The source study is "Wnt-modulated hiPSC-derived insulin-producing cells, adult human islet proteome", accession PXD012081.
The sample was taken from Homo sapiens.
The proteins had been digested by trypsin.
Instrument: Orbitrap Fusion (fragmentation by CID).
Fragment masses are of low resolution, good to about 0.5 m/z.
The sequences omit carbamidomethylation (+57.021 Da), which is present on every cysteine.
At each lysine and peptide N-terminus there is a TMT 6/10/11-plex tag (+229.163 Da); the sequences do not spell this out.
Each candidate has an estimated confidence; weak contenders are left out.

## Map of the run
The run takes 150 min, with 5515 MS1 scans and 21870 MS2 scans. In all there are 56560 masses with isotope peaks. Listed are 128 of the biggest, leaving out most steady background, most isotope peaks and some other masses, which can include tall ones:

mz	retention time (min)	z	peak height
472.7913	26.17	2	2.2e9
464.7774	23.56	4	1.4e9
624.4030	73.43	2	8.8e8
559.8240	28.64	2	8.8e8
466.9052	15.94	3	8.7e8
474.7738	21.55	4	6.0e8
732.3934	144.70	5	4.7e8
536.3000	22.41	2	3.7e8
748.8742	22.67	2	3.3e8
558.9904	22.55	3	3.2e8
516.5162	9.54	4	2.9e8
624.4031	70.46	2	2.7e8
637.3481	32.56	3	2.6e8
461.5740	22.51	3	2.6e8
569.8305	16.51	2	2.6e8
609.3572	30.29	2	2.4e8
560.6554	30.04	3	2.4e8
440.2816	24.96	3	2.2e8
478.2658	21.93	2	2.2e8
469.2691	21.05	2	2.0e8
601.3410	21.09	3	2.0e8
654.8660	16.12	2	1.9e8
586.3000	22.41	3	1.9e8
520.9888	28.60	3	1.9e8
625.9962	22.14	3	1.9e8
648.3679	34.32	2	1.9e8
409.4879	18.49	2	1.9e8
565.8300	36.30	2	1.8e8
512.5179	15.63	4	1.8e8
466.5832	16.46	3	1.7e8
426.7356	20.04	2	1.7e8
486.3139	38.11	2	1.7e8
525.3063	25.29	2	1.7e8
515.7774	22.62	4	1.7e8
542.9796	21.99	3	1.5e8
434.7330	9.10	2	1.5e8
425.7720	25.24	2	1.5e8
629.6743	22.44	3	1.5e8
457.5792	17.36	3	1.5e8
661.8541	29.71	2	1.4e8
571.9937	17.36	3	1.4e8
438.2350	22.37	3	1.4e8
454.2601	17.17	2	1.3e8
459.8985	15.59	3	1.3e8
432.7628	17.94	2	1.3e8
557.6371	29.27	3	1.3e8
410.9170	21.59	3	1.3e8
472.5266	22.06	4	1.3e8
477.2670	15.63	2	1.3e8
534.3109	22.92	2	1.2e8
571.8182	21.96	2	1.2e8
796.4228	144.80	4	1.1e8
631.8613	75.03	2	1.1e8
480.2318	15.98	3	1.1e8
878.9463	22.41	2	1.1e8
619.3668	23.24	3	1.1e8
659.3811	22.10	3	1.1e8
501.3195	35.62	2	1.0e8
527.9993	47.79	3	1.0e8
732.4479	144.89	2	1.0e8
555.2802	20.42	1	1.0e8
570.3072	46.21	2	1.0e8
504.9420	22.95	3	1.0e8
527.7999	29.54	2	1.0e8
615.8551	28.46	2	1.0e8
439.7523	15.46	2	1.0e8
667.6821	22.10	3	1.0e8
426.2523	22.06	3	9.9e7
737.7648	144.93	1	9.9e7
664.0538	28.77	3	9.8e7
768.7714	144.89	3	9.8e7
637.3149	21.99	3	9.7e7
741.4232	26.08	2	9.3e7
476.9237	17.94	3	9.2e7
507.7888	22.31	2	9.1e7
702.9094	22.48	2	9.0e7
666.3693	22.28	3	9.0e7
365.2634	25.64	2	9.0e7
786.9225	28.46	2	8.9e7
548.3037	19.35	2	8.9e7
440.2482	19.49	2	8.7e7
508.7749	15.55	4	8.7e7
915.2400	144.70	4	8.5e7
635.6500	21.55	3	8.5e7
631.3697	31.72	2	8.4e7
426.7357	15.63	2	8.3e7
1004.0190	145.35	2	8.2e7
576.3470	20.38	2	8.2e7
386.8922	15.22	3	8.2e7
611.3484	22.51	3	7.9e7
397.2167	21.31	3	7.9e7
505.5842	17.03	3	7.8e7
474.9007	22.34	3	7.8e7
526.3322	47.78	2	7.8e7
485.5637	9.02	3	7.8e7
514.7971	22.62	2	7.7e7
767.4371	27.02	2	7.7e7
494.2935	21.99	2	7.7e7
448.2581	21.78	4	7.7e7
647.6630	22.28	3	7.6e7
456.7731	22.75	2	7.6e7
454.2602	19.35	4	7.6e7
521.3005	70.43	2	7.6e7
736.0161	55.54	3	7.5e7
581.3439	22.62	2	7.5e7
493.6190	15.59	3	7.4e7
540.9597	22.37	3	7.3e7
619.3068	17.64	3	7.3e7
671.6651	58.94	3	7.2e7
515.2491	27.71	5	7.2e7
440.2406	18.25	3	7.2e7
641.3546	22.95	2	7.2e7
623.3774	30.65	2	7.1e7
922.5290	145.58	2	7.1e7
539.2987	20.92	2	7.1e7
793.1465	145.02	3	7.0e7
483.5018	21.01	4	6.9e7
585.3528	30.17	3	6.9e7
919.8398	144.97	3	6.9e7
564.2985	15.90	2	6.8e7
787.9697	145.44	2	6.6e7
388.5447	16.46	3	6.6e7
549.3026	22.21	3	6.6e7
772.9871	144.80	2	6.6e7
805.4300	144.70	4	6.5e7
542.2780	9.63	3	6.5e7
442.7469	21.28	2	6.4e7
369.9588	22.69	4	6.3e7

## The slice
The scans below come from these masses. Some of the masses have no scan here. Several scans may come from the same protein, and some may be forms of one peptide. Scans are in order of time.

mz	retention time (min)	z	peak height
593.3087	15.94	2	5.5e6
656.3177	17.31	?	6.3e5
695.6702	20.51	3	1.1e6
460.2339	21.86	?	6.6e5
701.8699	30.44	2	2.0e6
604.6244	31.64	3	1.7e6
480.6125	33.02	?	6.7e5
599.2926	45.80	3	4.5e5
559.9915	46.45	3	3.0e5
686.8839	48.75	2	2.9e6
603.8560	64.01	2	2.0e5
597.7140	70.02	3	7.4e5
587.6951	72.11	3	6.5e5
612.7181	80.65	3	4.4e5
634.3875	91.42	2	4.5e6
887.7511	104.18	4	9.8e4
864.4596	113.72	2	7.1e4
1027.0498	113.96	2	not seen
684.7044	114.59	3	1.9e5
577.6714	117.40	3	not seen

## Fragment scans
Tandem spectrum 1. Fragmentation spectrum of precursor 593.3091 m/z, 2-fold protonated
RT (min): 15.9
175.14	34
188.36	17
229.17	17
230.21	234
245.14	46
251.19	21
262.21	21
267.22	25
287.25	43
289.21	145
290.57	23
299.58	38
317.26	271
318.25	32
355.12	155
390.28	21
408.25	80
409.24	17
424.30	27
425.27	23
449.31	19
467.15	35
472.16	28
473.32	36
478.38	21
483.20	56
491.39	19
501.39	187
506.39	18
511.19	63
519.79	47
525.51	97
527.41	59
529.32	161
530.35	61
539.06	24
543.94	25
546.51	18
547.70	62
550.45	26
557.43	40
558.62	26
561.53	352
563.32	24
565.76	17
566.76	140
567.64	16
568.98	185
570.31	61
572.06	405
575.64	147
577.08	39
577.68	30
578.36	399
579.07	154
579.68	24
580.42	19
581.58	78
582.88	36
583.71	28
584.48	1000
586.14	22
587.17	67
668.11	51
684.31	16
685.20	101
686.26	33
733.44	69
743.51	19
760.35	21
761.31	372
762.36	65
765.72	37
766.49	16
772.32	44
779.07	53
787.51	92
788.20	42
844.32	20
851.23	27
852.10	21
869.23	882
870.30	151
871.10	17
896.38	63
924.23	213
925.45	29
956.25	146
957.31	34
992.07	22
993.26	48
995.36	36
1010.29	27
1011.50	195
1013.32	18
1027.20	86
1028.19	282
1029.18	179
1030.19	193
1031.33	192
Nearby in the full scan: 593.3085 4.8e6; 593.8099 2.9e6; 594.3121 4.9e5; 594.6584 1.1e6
Suggested sequence: SPSPYYSR (confident)
Protein: Transformer-2 protein homolog beta (TRA2B, P62995) (or a close relative)
Labelled peaks:
| m/z | ion |
|---|---|
| 175.14 | y1 |
| 262.21 | y2 |
| 289.21 | a1 |
| 317.26 | b1 |
| 473.32 | a3 |
| 483.20 | b3-18 |
| 501.39 | b3 |
| 584.48 | precursor-18^2 |
| 685.20 | y5 |
| 686.26 | y5 M+1 |
| 761.31 | b5 |
| 762.36 | b5 M+1 |
| 772.32 | y6 |
| 851.23 | y7-18 |
| 869.23 | y7 |
| 870.30 | y7 M+1 |
| 924.23 | b6 |
| 1011.50 | b7 |

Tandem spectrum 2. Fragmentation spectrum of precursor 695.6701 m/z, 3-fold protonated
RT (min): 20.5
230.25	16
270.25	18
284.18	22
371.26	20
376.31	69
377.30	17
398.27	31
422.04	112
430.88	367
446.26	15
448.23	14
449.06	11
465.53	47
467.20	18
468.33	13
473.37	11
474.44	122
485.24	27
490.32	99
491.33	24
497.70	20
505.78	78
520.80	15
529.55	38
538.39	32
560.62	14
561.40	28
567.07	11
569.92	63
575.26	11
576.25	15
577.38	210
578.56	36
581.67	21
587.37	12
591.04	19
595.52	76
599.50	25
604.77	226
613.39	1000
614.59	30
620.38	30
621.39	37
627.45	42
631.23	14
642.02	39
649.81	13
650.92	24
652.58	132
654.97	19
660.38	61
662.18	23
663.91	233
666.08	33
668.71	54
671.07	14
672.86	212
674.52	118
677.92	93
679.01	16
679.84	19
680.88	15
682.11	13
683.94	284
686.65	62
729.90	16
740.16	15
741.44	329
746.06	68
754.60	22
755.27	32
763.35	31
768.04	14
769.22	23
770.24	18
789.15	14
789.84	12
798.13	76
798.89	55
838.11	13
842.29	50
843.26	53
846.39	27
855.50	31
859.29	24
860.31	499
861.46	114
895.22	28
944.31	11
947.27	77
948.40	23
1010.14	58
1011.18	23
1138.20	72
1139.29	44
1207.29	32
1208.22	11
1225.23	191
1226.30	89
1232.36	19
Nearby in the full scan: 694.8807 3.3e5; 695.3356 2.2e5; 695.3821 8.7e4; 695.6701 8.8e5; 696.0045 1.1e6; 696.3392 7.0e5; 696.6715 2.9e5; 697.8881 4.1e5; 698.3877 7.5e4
Suggested sequence: SYM(+15.99)NPGDQSPADSNK (confident)
Protein: Transcription factor AP-2 gamma (TFAP2C, Q92754)
Labelled peaks:
| m/z | ion |
|---|---|
| 376.31 | y1 |
| 377.30 | y1 M+1 |
| 430.88 | y6^2 |
| 474.44 | y7^2 |
| 490.32 | y2 |
| 491.33 | y2 M+1 |
| 505.78 | b7^2 |
| 538.39 | y8^2 |
| 569.92 | b8^2 |
| 577.38 | y3 |
| 578.56 | y3 M+1 |
| 613.39 | b9^2 |
| 652.58 | b10-18^2 |
| 663.91 | y11-18^2 |
| 672.86 | y11^2 |
| 741.44 | b4 |
| 763.35 | y5 |
| 842.29 | y6-18 |
| 855.50 | b14^2 |
| 860.31 | y6 |
| 861.46 | y6 M+1 |
| 895.22 | b6 |
| 1225.23 | b9 |
| 1226.30 | b9 M+1 |

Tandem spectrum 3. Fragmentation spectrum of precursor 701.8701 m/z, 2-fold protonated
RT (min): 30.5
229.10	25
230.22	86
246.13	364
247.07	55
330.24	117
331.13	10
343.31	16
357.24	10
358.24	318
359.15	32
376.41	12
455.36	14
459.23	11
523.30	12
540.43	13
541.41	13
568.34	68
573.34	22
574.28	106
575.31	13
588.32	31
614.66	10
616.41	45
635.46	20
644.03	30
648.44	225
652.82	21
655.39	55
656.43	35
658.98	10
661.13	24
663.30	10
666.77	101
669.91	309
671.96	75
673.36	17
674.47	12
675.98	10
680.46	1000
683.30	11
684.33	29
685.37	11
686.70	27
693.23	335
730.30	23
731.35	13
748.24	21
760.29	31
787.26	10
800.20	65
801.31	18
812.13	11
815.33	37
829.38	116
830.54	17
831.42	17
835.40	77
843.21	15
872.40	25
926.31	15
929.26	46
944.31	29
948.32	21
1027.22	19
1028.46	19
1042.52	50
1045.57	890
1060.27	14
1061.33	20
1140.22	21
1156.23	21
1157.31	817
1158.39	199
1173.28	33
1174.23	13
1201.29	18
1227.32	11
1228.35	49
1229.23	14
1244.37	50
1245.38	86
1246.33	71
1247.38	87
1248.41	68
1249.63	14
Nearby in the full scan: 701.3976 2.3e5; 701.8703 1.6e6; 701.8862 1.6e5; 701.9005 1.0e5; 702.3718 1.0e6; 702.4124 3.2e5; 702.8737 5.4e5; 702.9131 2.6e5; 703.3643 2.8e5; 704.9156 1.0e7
Suggested sequence: QPLSCGGLDAR (confident)
Protein: Transmembrane protein 231 (TMEM231, Q9H6L2)
Labelled peaks:
| m/z | ion |
|---|---|
| 229.10 | y2-17 |
| 246.13 | y2 |
| 330.24 | a1 |
| 358.24 | b1 |
| 359.15 | b1 M+1 |
| 568.34 | b3 |
| 588.32 | y6 |
| 655.39 | b4 |
| 693.23 | precursor-18^2 |
| 730.30 | y7-18 |
| 748.24 | y7 |
| 815.33 | b5 |
| 835.40 | y8 |
| 872.40 | b6 |
| 1042.52 | b8 |
| 1045.57 | y10 |

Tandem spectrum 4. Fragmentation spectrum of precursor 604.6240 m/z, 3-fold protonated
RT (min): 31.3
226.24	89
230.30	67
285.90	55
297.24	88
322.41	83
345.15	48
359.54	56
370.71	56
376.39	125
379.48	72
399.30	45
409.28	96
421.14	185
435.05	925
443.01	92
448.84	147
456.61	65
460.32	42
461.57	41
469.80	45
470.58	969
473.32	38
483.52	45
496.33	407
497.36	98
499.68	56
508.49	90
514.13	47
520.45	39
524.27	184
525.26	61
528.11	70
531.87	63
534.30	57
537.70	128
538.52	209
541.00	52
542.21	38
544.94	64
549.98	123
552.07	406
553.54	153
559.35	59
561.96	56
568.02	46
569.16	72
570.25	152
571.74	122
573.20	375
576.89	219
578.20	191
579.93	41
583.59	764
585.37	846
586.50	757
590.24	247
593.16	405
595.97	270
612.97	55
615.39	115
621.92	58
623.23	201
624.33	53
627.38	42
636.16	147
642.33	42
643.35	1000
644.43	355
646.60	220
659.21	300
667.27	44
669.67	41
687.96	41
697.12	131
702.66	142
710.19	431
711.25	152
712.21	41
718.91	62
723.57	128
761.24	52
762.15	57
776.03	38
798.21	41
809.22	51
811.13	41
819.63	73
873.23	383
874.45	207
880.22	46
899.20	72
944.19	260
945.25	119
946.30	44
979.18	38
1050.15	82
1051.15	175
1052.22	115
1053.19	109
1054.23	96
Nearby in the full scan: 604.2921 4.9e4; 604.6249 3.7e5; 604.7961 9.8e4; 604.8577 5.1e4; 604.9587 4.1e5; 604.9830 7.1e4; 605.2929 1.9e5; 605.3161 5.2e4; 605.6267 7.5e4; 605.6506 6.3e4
Suggested sequence: EHFPQAYSVDM(+15.99)SR (confident)
Protein: Tyrosine-protein phosphatase non-receptor type 23 (PTPN23, Q9H3S7)
Labelled peaks:
| m/z | ion |
|---|---|
| 322.41 | b3^2 |
| 409.28 | y3 |
| 435.05 | b5^2 |
| 470.58 | b6^2 |
| 496.33 | b2 |
| 497.36 | b2 M+1 |
| 524.27 | y4 |
| 525.26 | y4 M+1 |
| 552.07 | b7^2 |
| 585.37 | y10^2 |
| 615.39 | a3 |
| 623.23 | y5 |
| 624.33 | y5 M+1 |
| 643.35 | b3 |
| 644.43 | b3 M+1 |
| 659.21 | y11^2 |
| 702.66 | b10^2 |
| 710.19 | y6 |
| 711.25 | y6 M+1 |
| 873.23 | y7 |
| 944.19 | y8 |
| 945.25 | y8 M+1 |

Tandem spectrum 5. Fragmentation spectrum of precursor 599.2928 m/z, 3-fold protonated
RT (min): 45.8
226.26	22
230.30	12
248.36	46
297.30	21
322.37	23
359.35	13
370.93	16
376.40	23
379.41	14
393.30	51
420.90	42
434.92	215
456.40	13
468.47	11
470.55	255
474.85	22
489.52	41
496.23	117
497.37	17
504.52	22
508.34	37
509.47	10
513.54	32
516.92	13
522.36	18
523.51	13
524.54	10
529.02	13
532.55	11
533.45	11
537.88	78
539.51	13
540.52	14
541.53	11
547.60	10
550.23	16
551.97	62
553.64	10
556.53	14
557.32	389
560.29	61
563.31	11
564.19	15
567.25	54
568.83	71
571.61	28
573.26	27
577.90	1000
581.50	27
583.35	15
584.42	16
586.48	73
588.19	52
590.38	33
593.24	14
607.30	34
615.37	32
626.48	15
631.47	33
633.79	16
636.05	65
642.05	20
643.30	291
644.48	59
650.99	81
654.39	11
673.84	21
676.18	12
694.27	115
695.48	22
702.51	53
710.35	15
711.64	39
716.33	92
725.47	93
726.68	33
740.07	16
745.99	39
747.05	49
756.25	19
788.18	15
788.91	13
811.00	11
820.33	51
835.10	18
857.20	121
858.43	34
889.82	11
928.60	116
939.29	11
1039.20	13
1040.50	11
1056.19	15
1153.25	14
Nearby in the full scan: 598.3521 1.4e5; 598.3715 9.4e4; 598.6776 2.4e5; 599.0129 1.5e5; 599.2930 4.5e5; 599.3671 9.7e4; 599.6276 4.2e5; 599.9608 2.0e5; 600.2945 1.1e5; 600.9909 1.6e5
Against scan 4, this peptide measures about 15.99 Da lighter. The peaks in common include scan 4's b2, b3, b5^2, b6^2, b7^2 and b10^2. Shifted by that mass: scan 4's y3 to 393.30, y4 to 508.34, y5 to 607.30, y6 to 694.27, y7 to 857.20.
Suggested sequence: EHFPQAYSVDMSR (confident)
Protein: Tyrosine-protein phosphatase non-receptor type 23 (PTPN23, Q9H3S7)
Labelled peaks:
| m/z | ion |
|---|---|
| 393.30 | y3 |
| 434.92 | b5^2 |
| 470.55 | b6^2 |
| 496.23 | b2 |
| 497.37 | b2 M+1 |
| 508.34 | y4 |
| 509.47 | y4 M+1 |
| 551.97 | b7^2 |
| 607.30 | y5 |
| 615.37 | a3 |
| 643.30 | b3 |
| 644.48 | b3 M+1 |
| 650.99 | y11^2 |
| 694.27 | y6 |
| 702.51 | b10^2 |
| 857.20 | y7 |
| 928.60 | y8 |

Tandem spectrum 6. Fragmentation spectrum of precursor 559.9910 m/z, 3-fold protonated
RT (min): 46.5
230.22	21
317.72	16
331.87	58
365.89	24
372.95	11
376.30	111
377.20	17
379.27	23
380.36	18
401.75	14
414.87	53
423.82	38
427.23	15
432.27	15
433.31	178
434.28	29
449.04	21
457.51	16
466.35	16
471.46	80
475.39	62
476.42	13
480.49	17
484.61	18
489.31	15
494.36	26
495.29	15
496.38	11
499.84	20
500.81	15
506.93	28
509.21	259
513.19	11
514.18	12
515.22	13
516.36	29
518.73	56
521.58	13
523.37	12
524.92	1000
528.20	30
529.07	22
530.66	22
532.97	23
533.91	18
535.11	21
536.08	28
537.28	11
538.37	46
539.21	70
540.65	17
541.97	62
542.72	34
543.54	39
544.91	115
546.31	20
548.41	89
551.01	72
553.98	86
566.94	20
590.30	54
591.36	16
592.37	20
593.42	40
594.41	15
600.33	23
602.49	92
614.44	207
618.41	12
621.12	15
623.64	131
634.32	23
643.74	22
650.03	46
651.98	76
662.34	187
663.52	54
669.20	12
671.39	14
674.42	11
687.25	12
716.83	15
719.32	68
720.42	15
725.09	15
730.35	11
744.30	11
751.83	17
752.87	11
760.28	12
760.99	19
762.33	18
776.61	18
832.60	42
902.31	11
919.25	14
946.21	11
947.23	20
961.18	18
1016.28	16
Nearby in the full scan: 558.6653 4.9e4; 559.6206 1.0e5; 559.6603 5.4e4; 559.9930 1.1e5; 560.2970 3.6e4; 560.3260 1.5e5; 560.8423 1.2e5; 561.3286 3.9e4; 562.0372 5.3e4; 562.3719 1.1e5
Suggested sequence: TPPHPSIEDVK (confident)
Protein: DmX-like protein 2 (DMXL2, Q8TDJ6)
Labelled peaks:
| m/z | ion |
|---|---|
| 376.30 | y1 |
| 377.20 | y1 M+1 |
| 423.82 | b6^2 |
| 471.46 | b7-18^2 |
| 475.39 | y2 |
| 476.42 | y2 M+1 |
| 509.21 | y7^2 |
| 524.92 | b3 |
| 544.91 | b8^2 |
| 553.98 | precursor-18^3 |
| 590.30 | y3 |
| 591.36 | y3 M+1 |
| 602.49 | b9^2 |
| 651.98 | b10^2 |
| 662.34 | b4 |
| 663.52 | b4 M+1 |
| 719.32 | y4 |
| 720.42 | y4 M+1 |
| 832.60 | y5 |

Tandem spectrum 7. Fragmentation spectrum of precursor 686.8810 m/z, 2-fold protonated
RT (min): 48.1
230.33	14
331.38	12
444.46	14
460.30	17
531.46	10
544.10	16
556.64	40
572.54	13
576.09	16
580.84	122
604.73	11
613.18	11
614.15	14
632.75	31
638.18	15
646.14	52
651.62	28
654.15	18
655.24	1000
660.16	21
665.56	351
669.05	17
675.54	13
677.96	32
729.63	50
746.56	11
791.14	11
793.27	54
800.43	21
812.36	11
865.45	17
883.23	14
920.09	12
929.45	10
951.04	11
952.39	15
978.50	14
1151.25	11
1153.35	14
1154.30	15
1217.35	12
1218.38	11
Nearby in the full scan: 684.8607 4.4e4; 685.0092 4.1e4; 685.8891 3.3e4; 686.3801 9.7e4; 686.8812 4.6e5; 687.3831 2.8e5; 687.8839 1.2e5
Suggested sequence: TLSM(+15.99)DKGF (fairly confident)
Protein: ATP-dependent 6-phosphofructokinase, liver type (PFKL, P17858)
Labelled peaks:
| m/z | ion |
|---|---|
| 660.16 | b4-18 |
| 677.96 | precursor-18^2 |
| 793.27 | b5 |

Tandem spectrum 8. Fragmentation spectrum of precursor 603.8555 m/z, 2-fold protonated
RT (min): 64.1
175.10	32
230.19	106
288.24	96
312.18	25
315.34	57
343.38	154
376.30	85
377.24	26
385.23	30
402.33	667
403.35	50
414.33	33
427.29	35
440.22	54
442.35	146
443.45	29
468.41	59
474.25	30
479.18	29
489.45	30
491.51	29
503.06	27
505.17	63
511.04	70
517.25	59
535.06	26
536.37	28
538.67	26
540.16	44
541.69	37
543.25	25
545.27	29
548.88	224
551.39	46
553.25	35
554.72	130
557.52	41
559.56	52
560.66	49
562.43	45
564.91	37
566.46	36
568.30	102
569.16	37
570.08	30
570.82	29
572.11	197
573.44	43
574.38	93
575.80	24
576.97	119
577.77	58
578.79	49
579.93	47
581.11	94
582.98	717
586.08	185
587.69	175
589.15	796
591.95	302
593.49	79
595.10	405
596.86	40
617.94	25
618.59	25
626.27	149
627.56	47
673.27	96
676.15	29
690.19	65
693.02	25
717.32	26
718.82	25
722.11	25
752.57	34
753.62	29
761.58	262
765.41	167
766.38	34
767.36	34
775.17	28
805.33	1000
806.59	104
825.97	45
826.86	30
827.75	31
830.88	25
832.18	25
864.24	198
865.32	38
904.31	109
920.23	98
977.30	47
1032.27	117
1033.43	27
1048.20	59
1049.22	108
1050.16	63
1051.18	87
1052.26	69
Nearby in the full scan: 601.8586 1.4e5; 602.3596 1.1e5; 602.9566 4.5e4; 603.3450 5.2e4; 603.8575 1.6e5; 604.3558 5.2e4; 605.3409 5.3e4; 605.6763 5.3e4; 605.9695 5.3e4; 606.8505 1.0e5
Suggested sequence: LVFTDVQR (confident)
Protein: Hepatocyte nuclear factor 6 (ONECUT1, Q9UBC0)
Labelled peaks:
| m/z | ion |
|---|---|
| 175.10 | y1 |
| 343.38 | b1 |
| 402.33 | y3 |
| 403.35 | y3 M+1 |
| 442.35 | b2 |
| 443.45 | b2 M+1 |
| 517.25 | y4 |
| 589.15 | b3 |
| 595.10 | precursor-18^2 |
| 690.19 | b4 |
| 765.41 | y6 |
| 766.38 | y6 M+1 |
| 805.33 | b5 |
| 864.24 | y7 |
| 865.32 | y7 M+1 |
| 904.31 | b6 |
| 1032.27 | b7 |
| 1033.43 | b7 M+1 |

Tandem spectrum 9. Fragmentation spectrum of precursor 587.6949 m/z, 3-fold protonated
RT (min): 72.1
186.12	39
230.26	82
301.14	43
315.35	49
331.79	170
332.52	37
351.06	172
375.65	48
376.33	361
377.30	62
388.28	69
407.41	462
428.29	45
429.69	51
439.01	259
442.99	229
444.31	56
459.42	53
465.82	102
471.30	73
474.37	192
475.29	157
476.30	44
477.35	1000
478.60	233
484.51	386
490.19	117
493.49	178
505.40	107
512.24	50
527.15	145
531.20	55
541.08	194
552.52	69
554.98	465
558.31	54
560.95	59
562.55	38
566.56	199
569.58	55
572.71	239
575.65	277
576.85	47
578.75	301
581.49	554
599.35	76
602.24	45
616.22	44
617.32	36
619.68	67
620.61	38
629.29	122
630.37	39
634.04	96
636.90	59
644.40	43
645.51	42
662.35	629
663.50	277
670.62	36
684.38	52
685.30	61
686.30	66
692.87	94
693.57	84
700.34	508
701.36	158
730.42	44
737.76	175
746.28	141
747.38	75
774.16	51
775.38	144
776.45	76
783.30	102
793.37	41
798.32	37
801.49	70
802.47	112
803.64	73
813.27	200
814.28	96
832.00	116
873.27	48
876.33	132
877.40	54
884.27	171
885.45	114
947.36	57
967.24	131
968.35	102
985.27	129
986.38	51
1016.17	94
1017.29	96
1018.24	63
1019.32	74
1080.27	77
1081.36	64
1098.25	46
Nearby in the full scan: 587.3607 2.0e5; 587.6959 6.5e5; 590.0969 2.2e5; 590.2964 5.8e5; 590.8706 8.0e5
Suggested sequence: unassigned

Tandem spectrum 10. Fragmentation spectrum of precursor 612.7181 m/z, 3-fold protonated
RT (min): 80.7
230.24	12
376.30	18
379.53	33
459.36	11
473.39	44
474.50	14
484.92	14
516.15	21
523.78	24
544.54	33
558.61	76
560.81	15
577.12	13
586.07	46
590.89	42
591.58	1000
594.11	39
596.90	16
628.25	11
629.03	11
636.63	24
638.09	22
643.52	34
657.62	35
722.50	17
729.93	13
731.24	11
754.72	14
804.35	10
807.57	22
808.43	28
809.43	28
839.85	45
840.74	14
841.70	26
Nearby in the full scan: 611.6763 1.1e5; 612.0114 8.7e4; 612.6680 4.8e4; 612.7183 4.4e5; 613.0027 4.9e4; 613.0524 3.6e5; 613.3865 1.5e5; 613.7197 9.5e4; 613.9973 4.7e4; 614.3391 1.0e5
Suggested sequence: VAKPNFVVM(+15.99)K (fairly confident)
Protein: N-alpha-acetyltransferase 35, NatC auxiliary subunit (NAA35, Q5VZE5)
Labelled peaks:
| m/z | ion |
|---|---|
| 379.53 | b3^2 |
| 558.61 | b6^2 |
| 657.62 | b8^2 |

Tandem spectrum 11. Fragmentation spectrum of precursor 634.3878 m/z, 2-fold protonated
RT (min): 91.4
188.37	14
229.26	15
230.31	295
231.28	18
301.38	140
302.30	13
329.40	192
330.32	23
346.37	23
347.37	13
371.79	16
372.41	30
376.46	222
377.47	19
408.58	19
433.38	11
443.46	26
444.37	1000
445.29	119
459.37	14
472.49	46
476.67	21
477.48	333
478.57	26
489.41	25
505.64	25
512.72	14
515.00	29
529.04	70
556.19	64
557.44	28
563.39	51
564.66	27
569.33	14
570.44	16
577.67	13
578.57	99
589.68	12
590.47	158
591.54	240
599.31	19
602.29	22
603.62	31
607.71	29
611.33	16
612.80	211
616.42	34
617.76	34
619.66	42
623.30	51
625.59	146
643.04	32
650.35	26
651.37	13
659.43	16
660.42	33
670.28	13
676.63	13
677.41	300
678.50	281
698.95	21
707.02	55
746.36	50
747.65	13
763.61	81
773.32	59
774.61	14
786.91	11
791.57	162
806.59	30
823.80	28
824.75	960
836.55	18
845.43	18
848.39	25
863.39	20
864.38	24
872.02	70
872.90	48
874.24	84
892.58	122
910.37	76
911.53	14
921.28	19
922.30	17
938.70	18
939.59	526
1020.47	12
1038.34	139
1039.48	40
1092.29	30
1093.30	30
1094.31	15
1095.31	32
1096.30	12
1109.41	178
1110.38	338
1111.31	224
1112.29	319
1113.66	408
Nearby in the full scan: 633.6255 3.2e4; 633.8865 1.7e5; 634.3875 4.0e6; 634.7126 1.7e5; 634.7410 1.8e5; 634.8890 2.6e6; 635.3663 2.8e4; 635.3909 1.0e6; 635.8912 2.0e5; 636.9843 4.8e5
Suggested sequence: VDFSITK (confident)
Protein: Transformer-2 protein homolog beta (TRA2B, P62995)
Labelled peaks:
| m/z | ion |
|---|---|
| 301.38 | a1 |
| 329.40 | b1 |
| 376.46 | y1 |
| 377.47 | y1 M+1 |
| 444.37 | b2 |
| 445.29 | b2 M+1 |
| 477.48 | y2 |
| 478.57 | y2 M+1 |
| 563.39 | a3 |
| 590.47 | y3 |
| 591.54 | b3 |
| 625.59 | precursor-18^2 |
| 677.41 | y4 |
| 763.61 | a5 |
| 791.57 | b5 |
| 806.59 | y5-18 |
| 824.75 | y5 |
| 892.58 | b6 |
| 939.59 | y6 |

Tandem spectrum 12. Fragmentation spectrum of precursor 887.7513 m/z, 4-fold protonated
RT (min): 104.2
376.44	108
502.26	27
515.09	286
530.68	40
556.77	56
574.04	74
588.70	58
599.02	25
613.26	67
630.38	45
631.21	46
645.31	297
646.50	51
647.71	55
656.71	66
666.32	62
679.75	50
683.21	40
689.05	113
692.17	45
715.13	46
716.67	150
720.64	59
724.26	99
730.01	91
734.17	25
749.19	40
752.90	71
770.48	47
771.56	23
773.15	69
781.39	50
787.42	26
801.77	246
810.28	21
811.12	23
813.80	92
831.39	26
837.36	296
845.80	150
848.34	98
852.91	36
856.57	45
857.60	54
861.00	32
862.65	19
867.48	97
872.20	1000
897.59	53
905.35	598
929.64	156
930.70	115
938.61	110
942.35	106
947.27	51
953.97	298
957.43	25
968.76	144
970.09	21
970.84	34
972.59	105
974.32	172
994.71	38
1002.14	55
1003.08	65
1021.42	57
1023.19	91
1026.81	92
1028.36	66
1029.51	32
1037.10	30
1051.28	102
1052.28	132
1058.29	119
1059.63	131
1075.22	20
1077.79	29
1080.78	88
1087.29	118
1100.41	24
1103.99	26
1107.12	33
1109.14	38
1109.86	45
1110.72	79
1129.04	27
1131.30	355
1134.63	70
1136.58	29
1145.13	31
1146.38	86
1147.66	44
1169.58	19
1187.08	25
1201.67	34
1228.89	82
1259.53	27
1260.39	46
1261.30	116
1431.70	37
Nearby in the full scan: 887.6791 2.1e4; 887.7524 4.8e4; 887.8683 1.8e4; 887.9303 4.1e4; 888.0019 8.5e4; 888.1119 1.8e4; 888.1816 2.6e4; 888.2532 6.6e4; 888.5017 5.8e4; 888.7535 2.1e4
Suggested sequence: TKPQDM(+15.99)ISAGGESVAGITAISGKPGDK (confident)
Protein: Isoform 5 of Calpastatin (CAST, P20810-5) (or a close relative)
Labelled peaks:
| m/z | ion |
|---|---|
| 376.44 | y1 |
| 515.09 | b5^2 |
| 645.31 | y4 |
| 646.50 | y4 M+1 |
| 716.67 | y10^2 |
| 724.26 | b9^2 |
| 837.36 | y13^2 |
| 845.80 | b12^2 |
| 929.64 | b14-18^2 |
| 938.61 | b14^2 |
| 968.76 | b23^3 |
| 974.32 | b15^2 |
| 1023.19 | y17^2 |
| 1059.63 | y6 |
| 1087.29 | y19^2 |
| 1145.13 | b19^2 |
| 1201.67 | b20^2 |
| 1431.70 | y10 |

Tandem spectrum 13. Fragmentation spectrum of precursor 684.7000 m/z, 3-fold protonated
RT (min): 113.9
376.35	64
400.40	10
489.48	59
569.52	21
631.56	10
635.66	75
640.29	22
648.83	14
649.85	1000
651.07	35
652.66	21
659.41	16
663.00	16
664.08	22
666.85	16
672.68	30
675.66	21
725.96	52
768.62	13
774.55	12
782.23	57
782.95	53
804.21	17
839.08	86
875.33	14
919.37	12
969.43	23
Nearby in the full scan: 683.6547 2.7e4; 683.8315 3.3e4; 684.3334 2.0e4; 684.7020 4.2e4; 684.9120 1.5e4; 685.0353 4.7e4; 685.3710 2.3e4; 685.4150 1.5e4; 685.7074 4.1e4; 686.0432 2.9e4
Suggested sequence: EQGFIACGGEDGLLK (fairly confident)
Protein: WD repeat-containing protein 35 (WDR35, Q9P2L0)
Labelled peaks:
| m/z | ion |
|---|---|
| 376.35 | y1 |
| 489.48 | y2 |
| 725.96 | b12^2 |
| 839.08 | b14^2 |

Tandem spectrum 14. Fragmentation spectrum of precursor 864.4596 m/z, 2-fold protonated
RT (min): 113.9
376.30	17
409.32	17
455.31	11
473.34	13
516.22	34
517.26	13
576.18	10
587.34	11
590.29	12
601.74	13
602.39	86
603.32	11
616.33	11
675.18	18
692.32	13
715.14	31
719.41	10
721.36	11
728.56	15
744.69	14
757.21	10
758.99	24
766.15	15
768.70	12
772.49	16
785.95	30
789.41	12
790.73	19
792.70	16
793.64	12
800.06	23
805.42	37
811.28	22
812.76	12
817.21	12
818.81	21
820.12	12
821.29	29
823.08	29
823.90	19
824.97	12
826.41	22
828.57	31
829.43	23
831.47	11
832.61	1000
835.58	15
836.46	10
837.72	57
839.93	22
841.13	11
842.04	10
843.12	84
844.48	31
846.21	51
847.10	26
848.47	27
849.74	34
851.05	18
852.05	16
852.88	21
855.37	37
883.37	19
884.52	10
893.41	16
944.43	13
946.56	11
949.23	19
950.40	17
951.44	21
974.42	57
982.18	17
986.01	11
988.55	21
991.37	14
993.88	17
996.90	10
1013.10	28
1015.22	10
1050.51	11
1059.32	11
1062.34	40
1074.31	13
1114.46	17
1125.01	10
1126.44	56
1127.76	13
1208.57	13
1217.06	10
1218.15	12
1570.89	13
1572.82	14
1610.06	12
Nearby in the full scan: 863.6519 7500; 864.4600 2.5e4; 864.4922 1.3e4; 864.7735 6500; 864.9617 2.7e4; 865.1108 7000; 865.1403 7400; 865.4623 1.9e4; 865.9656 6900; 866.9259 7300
Suggested sequence: SLCM(+15.99)FEIPKE (fairly confident)
Protein: Mediator of RNA polymerase II transcription subunit 9 (MED9, Q9NWA0)
Labelled peaks:
| m/z | ion |
|---|---|
| 602.39 | y3 |
| 603.32 | y3 M+1 |
| 715.14 | y4 |
| 826.41 | y5-18 |
| 844.48 | y5 |
| 855.37 | precursor-18^2 |
| 974.42 | y6-17 |
| 1126.44 | b7 |

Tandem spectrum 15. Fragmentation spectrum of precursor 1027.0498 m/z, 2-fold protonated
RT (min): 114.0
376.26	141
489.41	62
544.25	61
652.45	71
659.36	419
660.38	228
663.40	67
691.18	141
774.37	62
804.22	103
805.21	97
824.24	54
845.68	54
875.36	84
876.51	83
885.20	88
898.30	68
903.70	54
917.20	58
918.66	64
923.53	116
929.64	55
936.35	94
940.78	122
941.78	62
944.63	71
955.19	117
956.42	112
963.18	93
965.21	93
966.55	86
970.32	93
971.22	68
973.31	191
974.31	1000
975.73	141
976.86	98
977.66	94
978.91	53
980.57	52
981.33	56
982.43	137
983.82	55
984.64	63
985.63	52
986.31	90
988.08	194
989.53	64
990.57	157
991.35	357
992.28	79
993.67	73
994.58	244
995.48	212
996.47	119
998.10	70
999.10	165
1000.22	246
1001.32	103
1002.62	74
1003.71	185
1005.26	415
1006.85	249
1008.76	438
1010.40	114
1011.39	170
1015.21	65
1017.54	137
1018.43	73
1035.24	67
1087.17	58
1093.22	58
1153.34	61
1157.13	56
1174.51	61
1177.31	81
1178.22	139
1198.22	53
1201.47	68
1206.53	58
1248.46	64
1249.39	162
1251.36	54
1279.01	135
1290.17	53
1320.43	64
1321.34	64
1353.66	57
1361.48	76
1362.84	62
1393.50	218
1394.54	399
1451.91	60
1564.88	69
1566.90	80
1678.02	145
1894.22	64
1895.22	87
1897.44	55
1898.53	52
Suggested sequence: EQGFIACGGEDGLLK as its M+1 isotope (confident)
Protein: WD repeat-containing protein 35 (WDR35, Q9P2L0)
Labelled peaks:
| m/z | ion |
|---|---|
| 376.26 | y1 |
| 489.41 | y2 |
| 544.25 | b3 |
| 659.36 | y4 |
| 660.38 | y4 M+1 |
| 663.40 | a4 |
| 691.18 | b4 |
| 774.37 | y5 |
| 804.22 | b5 |
| 875.36 | b6 |
| 1035.24 | b7 |
| 1177.31 | y9 |
| 1248.46 | y10 |
| 1393.50 | b11 |

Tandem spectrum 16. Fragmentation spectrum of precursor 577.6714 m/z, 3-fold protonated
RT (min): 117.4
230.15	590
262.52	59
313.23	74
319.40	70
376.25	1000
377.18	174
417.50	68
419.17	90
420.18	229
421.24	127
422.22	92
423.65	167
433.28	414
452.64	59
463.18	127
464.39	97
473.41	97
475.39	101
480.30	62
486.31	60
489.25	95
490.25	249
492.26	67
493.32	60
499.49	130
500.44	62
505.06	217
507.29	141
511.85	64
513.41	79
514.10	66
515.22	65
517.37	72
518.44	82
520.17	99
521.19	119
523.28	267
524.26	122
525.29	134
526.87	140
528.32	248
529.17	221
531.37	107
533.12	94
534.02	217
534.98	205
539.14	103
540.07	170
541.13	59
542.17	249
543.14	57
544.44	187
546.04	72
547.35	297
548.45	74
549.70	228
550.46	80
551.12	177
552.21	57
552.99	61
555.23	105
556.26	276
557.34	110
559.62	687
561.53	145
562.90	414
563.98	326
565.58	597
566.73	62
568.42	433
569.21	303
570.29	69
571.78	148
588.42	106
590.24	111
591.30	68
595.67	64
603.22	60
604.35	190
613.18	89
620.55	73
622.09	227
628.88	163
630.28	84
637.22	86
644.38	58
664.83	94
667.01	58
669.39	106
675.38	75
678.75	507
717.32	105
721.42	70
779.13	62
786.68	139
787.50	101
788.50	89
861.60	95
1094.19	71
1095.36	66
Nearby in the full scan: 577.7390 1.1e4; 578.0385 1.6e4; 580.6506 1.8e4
Suggested sequence: no reliable match

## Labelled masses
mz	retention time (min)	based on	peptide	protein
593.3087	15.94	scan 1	SPSPYYSR	TRA2B (or a close relative)
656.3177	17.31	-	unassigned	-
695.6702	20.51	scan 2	SYM(+15.99)NPGDQSPADSNK	TFAP2C
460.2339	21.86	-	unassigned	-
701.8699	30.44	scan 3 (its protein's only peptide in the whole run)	QPLSCGGLDAR	TMEM231 (rests on one peptide)
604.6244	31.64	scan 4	EHFPQAYSVDM(+15.99)SR	PTPN23
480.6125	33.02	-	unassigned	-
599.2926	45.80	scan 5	EHFPQAYSVDMSR	PTPN23
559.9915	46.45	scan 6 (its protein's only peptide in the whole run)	TPPHPSIEDVK	DMXL2 (rests on one peptide)
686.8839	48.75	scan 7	TLSM(+15.99)DKGF	PFKL
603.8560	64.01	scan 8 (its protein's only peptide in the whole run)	LVFTDVQR	ONECUT1 (rests on one peptide)
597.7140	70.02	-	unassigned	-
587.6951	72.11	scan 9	unassigned	-
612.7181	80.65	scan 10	VAKPNFVVM(+15.99)K	NAA35
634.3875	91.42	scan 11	VDFSITK	TRA2B
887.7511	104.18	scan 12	TKPQDM(+15.99)ISAGGESVAGITAISGKPGDK	CAST (or a close relative)
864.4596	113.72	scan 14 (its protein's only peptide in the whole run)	SLCM(+15.99)FEIPKE	MED9 (rests on one peptide)
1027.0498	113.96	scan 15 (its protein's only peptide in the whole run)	EQGFIACGGEDGLLK as its M+1 isotope	WDR35 (rests on one peptide)
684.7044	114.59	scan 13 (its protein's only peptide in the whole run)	EQGFIACGGEDGLLK	WDR35 (rests on one peptide)
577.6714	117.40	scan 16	unassigned	-

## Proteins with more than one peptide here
- Scans 1 and 11: 2 peptides of Transformer-2 protein homolog beta (TRA2B, P62995). These scans cover residues 191-197 and 264-271 of its 288 residues. 1 of the peptides could also come from a close relative.